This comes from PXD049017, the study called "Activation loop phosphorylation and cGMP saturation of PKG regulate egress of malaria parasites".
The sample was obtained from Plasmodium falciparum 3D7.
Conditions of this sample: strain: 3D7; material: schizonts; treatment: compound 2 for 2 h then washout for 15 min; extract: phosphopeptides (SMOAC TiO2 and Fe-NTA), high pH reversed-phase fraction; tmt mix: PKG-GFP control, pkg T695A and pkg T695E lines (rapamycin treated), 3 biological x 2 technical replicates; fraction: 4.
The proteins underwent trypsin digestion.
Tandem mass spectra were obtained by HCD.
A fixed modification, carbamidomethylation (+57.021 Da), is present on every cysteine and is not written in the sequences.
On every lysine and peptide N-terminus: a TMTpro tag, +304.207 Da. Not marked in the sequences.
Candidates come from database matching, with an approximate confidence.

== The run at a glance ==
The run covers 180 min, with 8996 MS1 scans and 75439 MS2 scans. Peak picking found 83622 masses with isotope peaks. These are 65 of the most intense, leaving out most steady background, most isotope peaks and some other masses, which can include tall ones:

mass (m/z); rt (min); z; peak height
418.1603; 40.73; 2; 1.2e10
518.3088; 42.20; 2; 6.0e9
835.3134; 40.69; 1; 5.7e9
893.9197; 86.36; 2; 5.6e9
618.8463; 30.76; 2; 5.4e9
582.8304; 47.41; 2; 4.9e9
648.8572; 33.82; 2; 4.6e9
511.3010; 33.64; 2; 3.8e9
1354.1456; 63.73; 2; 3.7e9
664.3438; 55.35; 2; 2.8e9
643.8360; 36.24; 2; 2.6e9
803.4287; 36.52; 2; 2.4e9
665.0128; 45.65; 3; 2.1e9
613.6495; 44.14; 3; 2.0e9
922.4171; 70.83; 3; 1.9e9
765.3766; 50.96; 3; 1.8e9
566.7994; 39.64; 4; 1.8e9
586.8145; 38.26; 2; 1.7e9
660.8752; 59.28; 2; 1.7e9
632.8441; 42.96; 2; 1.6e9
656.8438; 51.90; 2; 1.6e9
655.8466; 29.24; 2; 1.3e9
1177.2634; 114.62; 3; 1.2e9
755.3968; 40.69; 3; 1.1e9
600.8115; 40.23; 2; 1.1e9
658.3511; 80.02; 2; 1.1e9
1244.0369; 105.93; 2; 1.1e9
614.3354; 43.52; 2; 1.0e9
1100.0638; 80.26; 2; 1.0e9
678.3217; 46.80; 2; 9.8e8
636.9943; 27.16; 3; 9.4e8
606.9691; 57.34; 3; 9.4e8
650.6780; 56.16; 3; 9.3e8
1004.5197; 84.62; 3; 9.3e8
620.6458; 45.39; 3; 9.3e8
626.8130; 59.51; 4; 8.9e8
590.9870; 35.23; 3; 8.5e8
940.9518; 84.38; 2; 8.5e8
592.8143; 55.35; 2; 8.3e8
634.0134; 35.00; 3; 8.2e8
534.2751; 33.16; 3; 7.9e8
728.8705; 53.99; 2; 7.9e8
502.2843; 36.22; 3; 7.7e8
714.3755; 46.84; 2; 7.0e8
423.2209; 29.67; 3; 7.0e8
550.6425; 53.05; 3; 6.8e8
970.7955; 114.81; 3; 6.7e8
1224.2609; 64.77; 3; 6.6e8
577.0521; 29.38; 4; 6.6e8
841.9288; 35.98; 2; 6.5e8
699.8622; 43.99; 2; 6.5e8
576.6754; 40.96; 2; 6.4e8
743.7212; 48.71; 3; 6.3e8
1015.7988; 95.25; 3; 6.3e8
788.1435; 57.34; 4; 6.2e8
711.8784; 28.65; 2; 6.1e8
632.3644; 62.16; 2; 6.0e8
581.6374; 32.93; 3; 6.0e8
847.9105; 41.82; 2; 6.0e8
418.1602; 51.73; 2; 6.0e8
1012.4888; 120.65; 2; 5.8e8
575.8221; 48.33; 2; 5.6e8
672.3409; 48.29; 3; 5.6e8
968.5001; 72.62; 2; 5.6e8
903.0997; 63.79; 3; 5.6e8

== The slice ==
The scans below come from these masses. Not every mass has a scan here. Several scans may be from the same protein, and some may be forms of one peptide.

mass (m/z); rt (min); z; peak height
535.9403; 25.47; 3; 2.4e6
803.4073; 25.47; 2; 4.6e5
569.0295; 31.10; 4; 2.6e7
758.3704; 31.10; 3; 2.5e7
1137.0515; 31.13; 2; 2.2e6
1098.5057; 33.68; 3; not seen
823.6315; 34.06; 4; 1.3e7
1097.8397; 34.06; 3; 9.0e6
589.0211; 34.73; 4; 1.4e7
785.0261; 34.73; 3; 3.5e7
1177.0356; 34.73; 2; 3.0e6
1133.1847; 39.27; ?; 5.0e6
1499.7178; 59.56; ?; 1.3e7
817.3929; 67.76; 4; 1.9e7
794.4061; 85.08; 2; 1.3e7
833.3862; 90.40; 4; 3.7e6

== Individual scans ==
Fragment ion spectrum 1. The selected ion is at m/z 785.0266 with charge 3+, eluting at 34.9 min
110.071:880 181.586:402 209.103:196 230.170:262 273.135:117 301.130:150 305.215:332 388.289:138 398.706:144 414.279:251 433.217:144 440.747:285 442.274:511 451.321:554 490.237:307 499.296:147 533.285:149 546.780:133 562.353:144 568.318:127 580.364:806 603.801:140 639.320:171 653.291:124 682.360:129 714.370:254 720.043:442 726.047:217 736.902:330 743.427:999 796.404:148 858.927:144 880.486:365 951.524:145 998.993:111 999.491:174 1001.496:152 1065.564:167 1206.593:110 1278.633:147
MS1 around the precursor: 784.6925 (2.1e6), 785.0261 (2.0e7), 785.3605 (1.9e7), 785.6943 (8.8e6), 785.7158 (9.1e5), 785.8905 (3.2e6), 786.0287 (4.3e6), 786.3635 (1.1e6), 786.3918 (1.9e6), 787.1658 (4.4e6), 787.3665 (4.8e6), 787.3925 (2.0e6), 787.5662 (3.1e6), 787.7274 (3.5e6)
Peak identities: 451.32 y1 +K, 580.36 y2 +E, 743.43 y3 +Y, 880.49 y4 +H, 440.75 y4^2, 951.52 y5 +A, 1065.56 y6 +N, 533.29 y6^2, 442.27 b1 +H, 499.30 b2 +G, 562.35 y2-H2O, 568.32 b3-H3PO4, 682.36 b4-H3PO4, 796.40 b5-H3PO4, 398.71 b5-H3PO4^2, 414.28 a1, 209.10 internal AH, 273.14 internal HY-CO, 301.13 internal HY, 110.07 H immonium, 305.22 whole tag
ID: HGS[+79.9663]NNS[+79.9663]NINAHYEK
Confidence in the match: 0.99
Source protein: Bromodomain protein 2, putative (PF3D7_1212900, Q8I5S4)

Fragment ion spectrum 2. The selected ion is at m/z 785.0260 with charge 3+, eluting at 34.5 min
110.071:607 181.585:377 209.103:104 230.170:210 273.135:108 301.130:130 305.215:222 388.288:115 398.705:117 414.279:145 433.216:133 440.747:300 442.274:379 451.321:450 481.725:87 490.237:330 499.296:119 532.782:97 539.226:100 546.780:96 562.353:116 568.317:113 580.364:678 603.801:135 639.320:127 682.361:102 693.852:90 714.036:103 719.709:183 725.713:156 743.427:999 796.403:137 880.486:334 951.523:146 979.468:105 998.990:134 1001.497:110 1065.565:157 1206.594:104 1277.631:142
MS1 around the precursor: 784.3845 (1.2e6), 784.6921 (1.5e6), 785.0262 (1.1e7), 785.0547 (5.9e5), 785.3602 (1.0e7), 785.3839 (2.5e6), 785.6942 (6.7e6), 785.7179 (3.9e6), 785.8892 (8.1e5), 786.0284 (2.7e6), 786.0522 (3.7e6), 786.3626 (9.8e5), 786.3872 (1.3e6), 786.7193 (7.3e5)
Same precursor as scan 1 and at about the same time. Shared peaks include scan 1's b2, y1, y2, y3, y4, y4^2, y5 and y6.
Peak identities: 451.32 y1 +K, 580.36 y2 +E, 743.43 y3 +Y, 880.49 y4 +H, 440.75 y4^2, 951.52 y5 +A, 1065.57 y6 +N, 442.27 b1 +H, 499.30 b2 +G, 562.35 y2-H2O, 568.32 b3-H3PO4, 682.36 b4-H3PO4, 796.40 b5-H3PO4, 398.71 b5-H3PO4^2, 539.23 b7-H3PO4^2, 414.28 a1, 209.10 internal AH, 273.14 internal HY-CO, 301.13 internal HY, 110.07 H immonium, 305.22 whole tag
ID: HGS[+79.9663]NNS[+79.9663]NINAHYEK
Confidence in the match: 0.99
Source protein: Bromodomain protein 2, putative (PF3D7_1212900, Q8I5S4)

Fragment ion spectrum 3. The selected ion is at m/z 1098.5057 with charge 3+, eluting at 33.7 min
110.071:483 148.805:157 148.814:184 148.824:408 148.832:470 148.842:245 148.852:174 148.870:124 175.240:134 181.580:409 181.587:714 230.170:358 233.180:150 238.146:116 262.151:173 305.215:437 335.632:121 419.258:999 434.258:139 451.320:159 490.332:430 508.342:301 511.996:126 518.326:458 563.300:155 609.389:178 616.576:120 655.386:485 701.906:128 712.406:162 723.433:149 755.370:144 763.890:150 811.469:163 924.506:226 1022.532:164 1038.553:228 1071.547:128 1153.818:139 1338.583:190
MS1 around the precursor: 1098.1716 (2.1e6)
Peak identities: 451.32 y1 +K, 508.34 y2 +G, 609.39 y3 +T, 723.43 y4 +N, 924.51 y6 +NS, 1038.55 y7 +N, 419.26 b1 +N, 518.33 b2 +V, 655.39 b3 +H, 712.41 b4 +G, 1071.55 b8, 490.33 a2, 110.07 H immonium, 305.22 whole tag
ID: NVHGGSTNLGTNNS[+79.9663]T[+79.9663]PTHNNSNTGK as its M+2 isotope
Confidence in the match: 0.15
Competing matches: NVHGGSTNLGTNNS[+79.9663]TPT[+79.9663]HNNSNTGK as its M+2 isotope (prob. 0.15); NVHGGSTNLGT[+79.9663]NNS[+79.9663]TPTHNNSNTGK as its M+2 isotope (prob. 0.10); NVHGGSTNLGT[+79.9663]NNSTPT[+79.9663]HNNSNTGK as its M+2 isotope (prob. 0.10)
The site of the modification is ambiguous.
Source protein: Bromodomain protein 2, putative (PF3D7_1212900, Q8I5S4), if the peptide is right

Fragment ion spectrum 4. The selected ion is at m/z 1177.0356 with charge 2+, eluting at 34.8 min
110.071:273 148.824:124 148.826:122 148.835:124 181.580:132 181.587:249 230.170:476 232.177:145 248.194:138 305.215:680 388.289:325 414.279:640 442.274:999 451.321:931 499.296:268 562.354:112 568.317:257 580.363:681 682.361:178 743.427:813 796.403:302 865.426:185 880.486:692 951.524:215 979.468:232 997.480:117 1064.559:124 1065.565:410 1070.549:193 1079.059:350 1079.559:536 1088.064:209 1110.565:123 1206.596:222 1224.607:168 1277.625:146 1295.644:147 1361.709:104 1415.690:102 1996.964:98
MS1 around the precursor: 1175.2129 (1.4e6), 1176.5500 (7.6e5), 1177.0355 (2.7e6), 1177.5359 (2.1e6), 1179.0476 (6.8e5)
Same neutral mass as scan 2, in a different charge state and at about the same time. The peaks in common include scan 2's b1, b2, y1, y2, y3, y4, y5 and y6.
Peak identities: 451.32 y1 +K, 580.36 y2 +E, 743.43 y3 +Y, 880.49 y4 +H, 951.52 y5 +A, 1065.57 y6 +N, 442.27 b1 +H, 499.30 b2 +G, 562.35 y2-H2O, 1361.71 y9-H3PO4, 568.32 b3-H3PO4, 682.36 b4-H3PO4, 796.40 b5-H3PO4, 414.28 a1, 110.07 H immonium, 305.22 whole tag
ID: HGS[+79.9663]NNS[+79.9663]NINAHYEK
Confidence in the match: 0.99
Source protein: Bromodomain protein 2, putative (PF3D7_1212900, Q8I5S4)

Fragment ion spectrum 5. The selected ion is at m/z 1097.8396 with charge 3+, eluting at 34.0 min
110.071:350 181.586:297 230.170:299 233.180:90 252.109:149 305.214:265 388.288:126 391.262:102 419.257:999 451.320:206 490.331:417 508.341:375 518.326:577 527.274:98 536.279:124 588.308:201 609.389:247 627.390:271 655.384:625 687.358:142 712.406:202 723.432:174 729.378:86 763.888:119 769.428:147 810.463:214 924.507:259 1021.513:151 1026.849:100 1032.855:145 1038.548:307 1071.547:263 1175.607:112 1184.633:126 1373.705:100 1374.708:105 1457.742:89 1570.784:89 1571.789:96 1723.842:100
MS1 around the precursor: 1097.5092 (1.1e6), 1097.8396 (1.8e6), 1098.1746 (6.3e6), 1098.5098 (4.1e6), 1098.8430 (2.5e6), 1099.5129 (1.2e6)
Peak identities: 451.32 y1 +K, 508.34 y2 +G, 609.39 y3 +T, 723.43 y4 +N, 810.46 y5 +S, 924.51 y6 +N, 1038.55 y7 +N, 1175.61 y8 +H, 588.31 y8^2, 1373.71 y10 +PT, 687.36 y10^2, 419.26 b1 +N, 518.33 b2 +V, 655.38 b3 +H, 712.41 b4 +G, 769.43 b5 +G, 1071.55 b8 +STN, 536.28 b8^2, 1184.63 b9 +L, 1570.78 b13, 527.27 b8-H2O^2, 391.26 a1, 490.33 a2, 627.39 a3, 252.11 internal HN, 110.07 H immonium, 305.21 whole tag, 1374.71 y10 iso1, 1571.79 b13 iso1
ID: NVHGGSTNLGTNNS[+79.9663]T[+79.9663]PTHNNSNTGK
Confidence in the match: 0.85
Competing matches: NVHGGSTNLGT[+79.9663]NNST[+79.9663]PTHNNSNTGK (prob. 0.10)
The site of the modification is ambiguous.
Source protein: Bromodomain protein 2, putative (PF3D7_1212900, Q8I5S4)

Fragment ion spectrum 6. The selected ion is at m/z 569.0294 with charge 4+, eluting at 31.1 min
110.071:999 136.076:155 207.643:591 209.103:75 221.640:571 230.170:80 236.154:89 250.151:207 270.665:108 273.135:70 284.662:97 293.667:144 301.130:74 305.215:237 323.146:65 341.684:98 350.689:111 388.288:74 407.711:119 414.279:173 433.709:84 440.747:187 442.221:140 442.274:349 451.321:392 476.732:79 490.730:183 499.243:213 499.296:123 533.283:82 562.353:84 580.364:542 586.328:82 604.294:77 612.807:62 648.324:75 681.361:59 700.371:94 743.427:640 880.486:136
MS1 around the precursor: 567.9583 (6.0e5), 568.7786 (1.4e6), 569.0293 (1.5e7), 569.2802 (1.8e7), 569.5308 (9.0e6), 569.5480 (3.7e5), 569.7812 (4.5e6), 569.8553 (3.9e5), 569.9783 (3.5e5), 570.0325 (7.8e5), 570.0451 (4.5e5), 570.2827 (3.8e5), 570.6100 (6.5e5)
Compared with scan 2, the neutral mass is about 79.97 Da lighter. Recurring here: scan 2's b1, b2, y1, y2, y3, y4 and y4^2.
Peak identities: 451.32 y1 +K, 580.36 y2 +E, 743.43 y3 +Y, 880.49 y4 +H, 440.75 y4^2, 533.28 y6^2 +NA, 442.27 b1 +H, 221.64 b1^2, 499.30 b2 +G, 250.15 b2^2, 586.33 b3 +S, 293.67 b3^2, 700.37 b4 +N, 350.69 b4^2, 407.71 b5^2 +N, 562.35 y2-H2O, 681.36 y9-H3PO4^2, 284.66 b3-H2O^2, 341.68 b4-H2O^2, 442.22 b6-H3PO4^2, 499.24 b7-H3PO4^2, 612.81 b9-H3PO4^2, 648.32 b10-H3PO4^2, 414.28 a1, 209.10 internal AH, 273.14 internal HY-CO, 301.13 internal HY, 323.15 internal NAH, 110.07 H immonium, 136.08 Y immonium, 305.22 whole tag
ID: HGSNNS[+79.9663]NINAHYEK
Confidence in the match: 0.99
Source protein: Bromodomain protein 2, putative (PF3D7_1212900, Q8I5S4)

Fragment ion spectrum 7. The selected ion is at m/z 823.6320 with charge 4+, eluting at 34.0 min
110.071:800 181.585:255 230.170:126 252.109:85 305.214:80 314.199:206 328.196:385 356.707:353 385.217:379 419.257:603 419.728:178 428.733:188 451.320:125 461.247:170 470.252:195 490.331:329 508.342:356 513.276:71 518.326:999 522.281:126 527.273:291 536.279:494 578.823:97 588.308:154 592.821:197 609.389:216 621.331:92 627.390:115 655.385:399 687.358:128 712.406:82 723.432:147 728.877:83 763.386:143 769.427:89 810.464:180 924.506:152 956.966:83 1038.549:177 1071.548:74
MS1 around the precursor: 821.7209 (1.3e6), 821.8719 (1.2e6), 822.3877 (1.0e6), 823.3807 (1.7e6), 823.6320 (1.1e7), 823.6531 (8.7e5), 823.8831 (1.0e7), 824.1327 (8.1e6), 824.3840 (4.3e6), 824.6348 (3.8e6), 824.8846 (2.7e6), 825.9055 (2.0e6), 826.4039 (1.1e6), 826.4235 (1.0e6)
The same neutral mass as scan 5, at another charge and at about the same time. The peaks in common include that scan's y2, y3, y4, y5, y6, y7, y8^2 and y10^2.
Peak identities: 451.32 y1 +K, 508.34 y2 +G, 609.39 y3 +T, 723.43 y4 +N, 810.46 y5 +S, 924.51 y6 +N, 1038.55 y7 +N, 588.31 y8^2 +H, 687.36 y10^2 +PT, 419.26 b1 +N, 518.33 b2 +V, 655.39 b3 +H, 328.20 b3^2, 712.41 b4 +G, 356.71 b4^2, 769.43 b5 +G, 385.22 b5^2, 428.73 b6^2 +S, 1071.55 b8 +TN, 536.28 b8^2, 592.82 b9^2 +L, 621.33 b10^2 +G, 728.88 b12^2 +TN, 419.73 b6-H2O^2, 470.25 b7-H2O^2, 527.27 b8-H2O^2, 490.33 a2, 627.39 a3, 252.11 internal HN, 110.07 H immonium, 305.21 whole tag
ID: NVHGGSTNLGTNNS[+79.9663]T[+79.9663]PTHNNSNTGK
Confidence in the match: 0.60
Competing matches: NVHGGSTNLGT[+79.9663]NNST[+79.9663]PTHNNSNTGK (prob. 0.30)
The site of the modification is ambiguous.
Source protein: Bromodomain protein 2, putative (PF3D7_1212900, Q8I5S4)

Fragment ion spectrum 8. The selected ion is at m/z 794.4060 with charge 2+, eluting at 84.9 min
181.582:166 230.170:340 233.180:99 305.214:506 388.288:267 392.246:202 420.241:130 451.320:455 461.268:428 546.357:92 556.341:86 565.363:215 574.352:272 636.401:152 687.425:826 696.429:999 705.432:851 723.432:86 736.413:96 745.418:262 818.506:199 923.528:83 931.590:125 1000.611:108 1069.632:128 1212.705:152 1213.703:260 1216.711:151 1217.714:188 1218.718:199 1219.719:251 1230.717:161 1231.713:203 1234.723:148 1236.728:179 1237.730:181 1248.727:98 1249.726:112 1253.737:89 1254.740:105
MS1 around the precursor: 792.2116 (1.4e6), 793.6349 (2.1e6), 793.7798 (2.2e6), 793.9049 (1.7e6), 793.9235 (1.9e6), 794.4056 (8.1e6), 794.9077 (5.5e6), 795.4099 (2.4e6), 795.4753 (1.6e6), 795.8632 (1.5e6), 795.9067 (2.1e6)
Peak identities: 451.32 y1 +K, 565.36 y2 +N, 636.40 y3 +A, 392.25 b1 +S, 705.43 y4-H3PO4, 818.51 y5-H3PO4, 931.59 y6-H3PO4, 461.27 b2-H3PO4, 574.35 b3-H3PO4, 687.43 b4-H3PO4, 745.42 precursor-H3PO4^2, 305.21 whole tag
ID: SS[+79.9663]LIS[+79.9663]ANK
Confidence in the match: 0.65
Competing matches: SS[+79.9663]IIS[+79.9663]ANK (prob. 0.35)
I/L variants: identical fragment masses.
Source protein: Bromodomain protein 2, putative (PF3D7_1212900, Q8I5S4)

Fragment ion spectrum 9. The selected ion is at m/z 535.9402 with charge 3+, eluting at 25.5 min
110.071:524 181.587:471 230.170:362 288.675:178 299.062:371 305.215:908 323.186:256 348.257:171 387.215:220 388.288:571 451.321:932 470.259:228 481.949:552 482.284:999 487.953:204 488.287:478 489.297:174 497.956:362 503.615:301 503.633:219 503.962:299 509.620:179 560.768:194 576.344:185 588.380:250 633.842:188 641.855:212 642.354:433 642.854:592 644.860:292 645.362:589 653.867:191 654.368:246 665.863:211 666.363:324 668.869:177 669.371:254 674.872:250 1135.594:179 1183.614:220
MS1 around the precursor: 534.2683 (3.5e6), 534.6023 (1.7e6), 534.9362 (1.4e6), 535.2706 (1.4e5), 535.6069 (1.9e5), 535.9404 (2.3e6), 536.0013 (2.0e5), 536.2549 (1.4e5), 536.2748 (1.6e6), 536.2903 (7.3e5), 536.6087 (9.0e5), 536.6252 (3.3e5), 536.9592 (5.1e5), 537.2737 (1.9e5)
Peak identities: 451.32 y1 +K, 588.38 y2 +H, 576.34 b2 +RD, 288.68 b2^2, 645.36 b3-H3PO4, 323.19 b3-H3PO4^2, 387.22 b4-H3PO4^2, 110.07 H immonium, 305.22 whole tag
ID: RDS[+79.9663]QM[+15.9949]HK
Confidence in the match: 0.99
Source protein: Bromodomain protein 2, putative (PF3D7_1212900, Q8I5S4)

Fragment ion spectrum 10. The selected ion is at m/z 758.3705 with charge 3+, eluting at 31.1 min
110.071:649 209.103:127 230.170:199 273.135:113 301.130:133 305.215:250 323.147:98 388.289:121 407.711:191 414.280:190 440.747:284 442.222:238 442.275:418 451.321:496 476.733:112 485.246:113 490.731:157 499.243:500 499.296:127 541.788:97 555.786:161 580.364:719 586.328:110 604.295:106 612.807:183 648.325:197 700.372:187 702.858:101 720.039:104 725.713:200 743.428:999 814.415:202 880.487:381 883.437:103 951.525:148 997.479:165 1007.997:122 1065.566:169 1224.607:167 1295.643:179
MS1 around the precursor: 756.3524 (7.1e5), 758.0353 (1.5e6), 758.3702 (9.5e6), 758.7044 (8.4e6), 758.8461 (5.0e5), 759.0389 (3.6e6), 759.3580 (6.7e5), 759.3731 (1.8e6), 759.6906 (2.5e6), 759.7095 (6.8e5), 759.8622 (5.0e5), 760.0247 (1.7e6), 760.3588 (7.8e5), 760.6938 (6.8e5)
Same neutral mass as scan 6, at another charge and at about the same time. The peaks in common include that scan's b3, b4, b5^2, y1, y2, y3, y4 and y4^2.
Peak identities: 451.32 y1 +K, 580.36 y2 +E, 743.43 y3 +Y, 880.49 y4 +H, 440.75 y4^2, 951.53 y5 +A, 1065.57 y6 +N, 442.28 b1 +H, 499.30 b2 +G, 586.33 b3 +S, 700.37 b4 +N, 814.42 b5 +N, 407.71 b5^2, 883.44 b6-H3PO4, 442.22 b6-H3PO4^2, 997.48 b7-H3PO4, 499.24 b7-H3PO4^2, 555.79 b8-H3PO4^2, 1224.61 b9-H3PO4, 612.81 b9-H3PO4^2, 1295.64 b10-H3PO4, 648.33 b10-H3PO4^2, 414.28 a1, 725.71 precursor-H3PO4^3, 209.10 internal AH, 273.14 internal HY-CO, 301.13 internal HY, 323.15 internal NAH, 110.07 H immonium, 305.22 whole tag
ID: HGSNNS[+79.9663]NINAHYEK
Confidence in the match: 0.99
Source protein: Bromodomain protein 2, putative (PF3D7_1212900, Q8I5S4)

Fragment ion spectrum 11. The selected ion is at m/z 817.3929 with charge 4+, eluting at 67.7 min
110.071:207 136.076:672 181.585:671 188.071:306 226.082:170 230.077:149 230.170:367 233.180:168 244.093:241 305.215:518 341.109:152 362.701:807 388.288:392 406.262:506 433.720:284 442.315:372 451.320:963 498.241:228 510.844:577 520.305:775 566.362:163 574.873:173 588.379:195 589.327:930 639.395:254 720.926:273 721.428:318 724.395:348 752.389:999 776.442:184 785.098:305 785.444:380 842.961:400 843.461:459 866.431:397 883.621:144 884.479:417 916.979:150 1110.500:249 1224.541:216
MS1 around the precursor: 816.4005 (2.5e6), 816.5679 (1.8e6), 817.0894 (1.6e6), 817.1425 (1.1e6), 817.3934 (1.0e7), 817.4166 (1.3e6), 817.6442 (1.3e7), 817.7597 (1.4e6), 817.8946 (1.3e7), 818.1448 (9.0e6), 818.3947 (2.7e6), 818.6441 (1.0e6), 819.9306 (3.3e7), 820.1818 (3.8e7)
Peak identities: 451.32 y1 +K, 883.62 y2 +K, 442.32 y2^2, 510.84 y3^2 +H, 574.87 y4^2 +Q, 639.40 y5^2 +E, 720.93 y6^2 +Y, 785.44 y7^2 +E, 842.96 y8^2 +D, 406.26 b1 +T, 520.31 b2 +N, 566.36 y4-NH3^2, 776.44 y7-H2O^2, 589.33 b3-H3PO4, 752.39 b4-H3PO4, 866.43 b5-H3PO4, 1110.50 b7-H3PO4, 1224.54 b8-H3PO4, 226.08 internal NE-H2O, 230.08 internal DN, 244.09 internal NE, 110.07 H immonium, 136.08 Y immonium, 305.22 whole tag, 721.43 y6^2 iso1, 843.46 y8^2 iso1
ID: TNS[+79.9663]YNEDNLM[+15.9949]DEYEQHKK
Confidence in the match: 0.99
Source protein: Bromodomain protein 2, putative (PF3D7_1212900, Q8I5S4)

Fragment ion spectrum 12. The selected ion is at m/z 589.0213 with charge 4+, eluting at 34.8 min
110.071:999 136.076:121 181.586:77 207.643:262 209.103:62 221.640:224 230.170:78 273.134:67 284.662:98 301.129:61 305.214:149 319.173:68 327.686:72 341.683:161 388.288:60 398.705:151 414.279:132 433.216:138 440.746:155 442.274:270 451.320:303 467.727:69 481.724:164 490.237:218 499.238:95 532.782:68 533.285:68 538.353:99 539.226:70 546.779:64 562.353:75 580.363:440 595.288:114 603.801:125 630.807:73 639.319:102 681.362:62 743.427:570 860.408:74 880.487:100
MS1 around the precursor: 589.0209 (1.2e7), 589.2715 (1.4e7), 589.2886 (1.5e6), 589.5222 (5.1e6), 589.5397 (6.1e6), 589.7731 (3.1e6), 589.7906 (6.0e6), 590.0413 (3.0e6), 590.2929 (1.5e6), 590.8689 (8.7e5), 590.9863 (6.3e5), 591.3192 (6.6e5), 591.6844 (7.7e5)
The same neutral mass as scan 2, at another charge and at about the same time. Recurring here: that scan's b1, y1, y2, y3, y4 and y4^2.
Peak identities: 451.32 y1 +K, 580.36 y2 +E, 743.43 y3 +Y, 880.49 y4 +H, 440.75 y4^2, 533.29 y6^2 +NA, 442.27 b1 +H, 221.64 b1^2, 562.35 y2-H2O, 681.36 y9-H3PO4^2, 284.66 b3-H3PO4^2, 341.68 b4-H3PO4^2, 398.71 b5-H3PO4^2, 539.23 b7-H3PO4^2, 414.28 a1, 209.10 internal AH, 273.13 internal HY-CO, 301.13 internal HY, 110.07 H immonium, 136.08 Y immonium, 305.21 whole tag
ID: HGS[+79.9663]NNS[+79.9663]NINAHYEK
Confidence in the match: 0.99
Source protein: Bromodomain protein 2, putative (PF3D7_1212900, Q8I5S4)

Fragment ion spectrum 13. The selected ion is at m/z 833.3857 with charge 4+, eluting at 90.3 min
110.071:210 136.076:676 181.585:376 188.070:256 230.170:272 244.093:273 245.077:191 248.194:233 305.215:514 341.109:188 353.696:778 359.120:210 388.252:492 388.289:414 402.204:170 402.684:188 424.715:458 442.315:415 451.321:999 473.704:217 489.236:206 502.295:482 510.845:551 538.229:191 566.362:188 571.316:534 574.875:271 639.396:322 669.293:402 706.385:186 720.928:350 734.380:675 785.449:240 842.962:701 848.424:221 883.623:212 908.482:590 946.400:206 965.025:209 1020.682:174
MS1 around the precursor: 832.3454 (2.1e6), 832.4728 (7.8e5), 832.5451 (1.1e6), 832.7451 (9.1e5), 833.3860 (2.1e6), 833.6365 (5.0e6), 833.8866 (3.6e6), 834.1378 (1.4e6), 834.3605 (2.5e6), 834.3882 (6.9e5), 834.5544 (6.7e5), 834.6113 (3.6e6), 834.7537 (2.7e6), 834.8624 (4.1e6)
Against scan 11, this peptide measures about 63.97 Da heavier. The peaks in common include scan 11's y2, y2^2, y3^2, y4^2, y5^2, y6^2, y7^2 and y8^2.
Peak identities: 451.32 y1 +K, 883.62 y2 +K, 442.32 y2^2, 1020.68 y3 +H, 510.85 y3^2, 574.88 y4^2 +Q, 639.40 y5^2 +E, 720.93 y6^2 +Y, 785.45 y7^2 +E, 842.96 y8^2 +D, 908.48 y9^2 +M, 965.03 y10^2 +L, 566.36 y4-NH3^2, 502.30 b2-H3PO4, 669.29 b3-H3PO4, 946.40 b5-H3PO4, 244.09 internal NE, 245.08 internal ED, 341.11 internal NED-H2O, 359.12 internal NED, 110.07 H immonium, 136.08 Y immonium, 305.22 whole tag
ID: T[+79.9663]NS[+79.9663]YNEDNLMDEYEQHKK
Confidence in the match: 0.95
Source protein: Bromodomain protein 2, putative (PF3D7_1212900, Q8I5S4)

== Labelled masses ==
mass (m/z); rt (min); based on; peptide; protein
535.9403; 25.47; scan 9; RDS[+79.9663]QM[+15.9949]HK; Bromodomain protein 2, putative (Q8I5S4)
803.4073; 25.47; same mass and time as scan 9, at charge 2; RDS[+79.9663]QM[+15.9949]HK; Bromodomain protein 2, putative (Q8I5S4)
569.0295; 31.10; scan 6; HGSNNS[+79.9663]NINAHYEK; Bromodomain protein 2, putative (Q8I5S4)
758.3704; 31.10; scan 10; HGSNNS[+79.9663]NINAHYEK; Bromodomain protein 2, putative (Q8I5S4)
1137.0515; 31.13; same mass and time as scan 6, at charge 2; HGSNNS[+79.9663]NINAHYEK; Bromodomain protein 2, putative (Q8I5S4)
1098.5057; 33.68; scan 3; NVHGGSTNLGTNNS[+79.9663]T[+79.9663]PTHNNSNTGK as its M+2 isotope (only a guess); Bromodomain protein 2, putative (Q8I5S4), if the peptide is right
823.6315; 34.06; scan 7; NVHGGSTNLGTNNS[+79.9663]T[+79.9663]PTHNNSNTGK (site uncertain); Bromodomain protein 2, putative (Q8I5S4)
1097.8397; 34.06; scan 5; NVHGGSTNLGTNNS[+79.9663]T[+79.9663]PTHNNSNTGK (site uncertain); Bromodomain protein 2, putative (Q8I5S4)
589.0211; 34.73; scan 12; HGS[+79.9663]NNS[+79.9663]NINAHYEK; Bromodomain protein 2, putative (Q8I5S4)
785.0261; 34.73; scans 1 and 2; HGS[+79.9663]NNS[+79.9663]NINAHYEK; Bromodomain protein 2, putative (Q8I5S4)
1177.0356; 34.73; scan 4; HGS[+79.9663]NNS[+79.9663]NINAHYEK; Bromodomain protein 2, putative (Q8I5S4)
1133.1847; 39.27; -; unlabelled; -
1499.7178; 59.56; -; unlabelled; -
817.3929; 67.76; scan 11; TNS[+79.9663]YNEDNLM[+15.9949]DEYEQHKK; Bromodomain protein 2, putative (Q8I5S4)
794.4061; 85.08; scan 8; SS[+79.9663]LIS[+79.9663]ANK (I or L uncertain); Bromodomain protein 2, putative (Q8I5S4)
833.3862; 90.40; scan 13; T[+79.9663]NS[+79.9663]YNEDNLMDEYEQHKK; Bromodomain protein 2, putative (Q8I5S4)

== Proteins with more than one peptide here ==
- Scans 1, 2, 4, 5, 6, 7, 8, 9, 10, 11, 12 and 13: 5 peptides of Bromodomain protein 2, putative (PF3D7_1212900, Q8I5S4). These scans cover residues 422-446, 472-489, 693-699, 883-890 and 914-927 of its 1088 residues. Scan 3 may belong here too.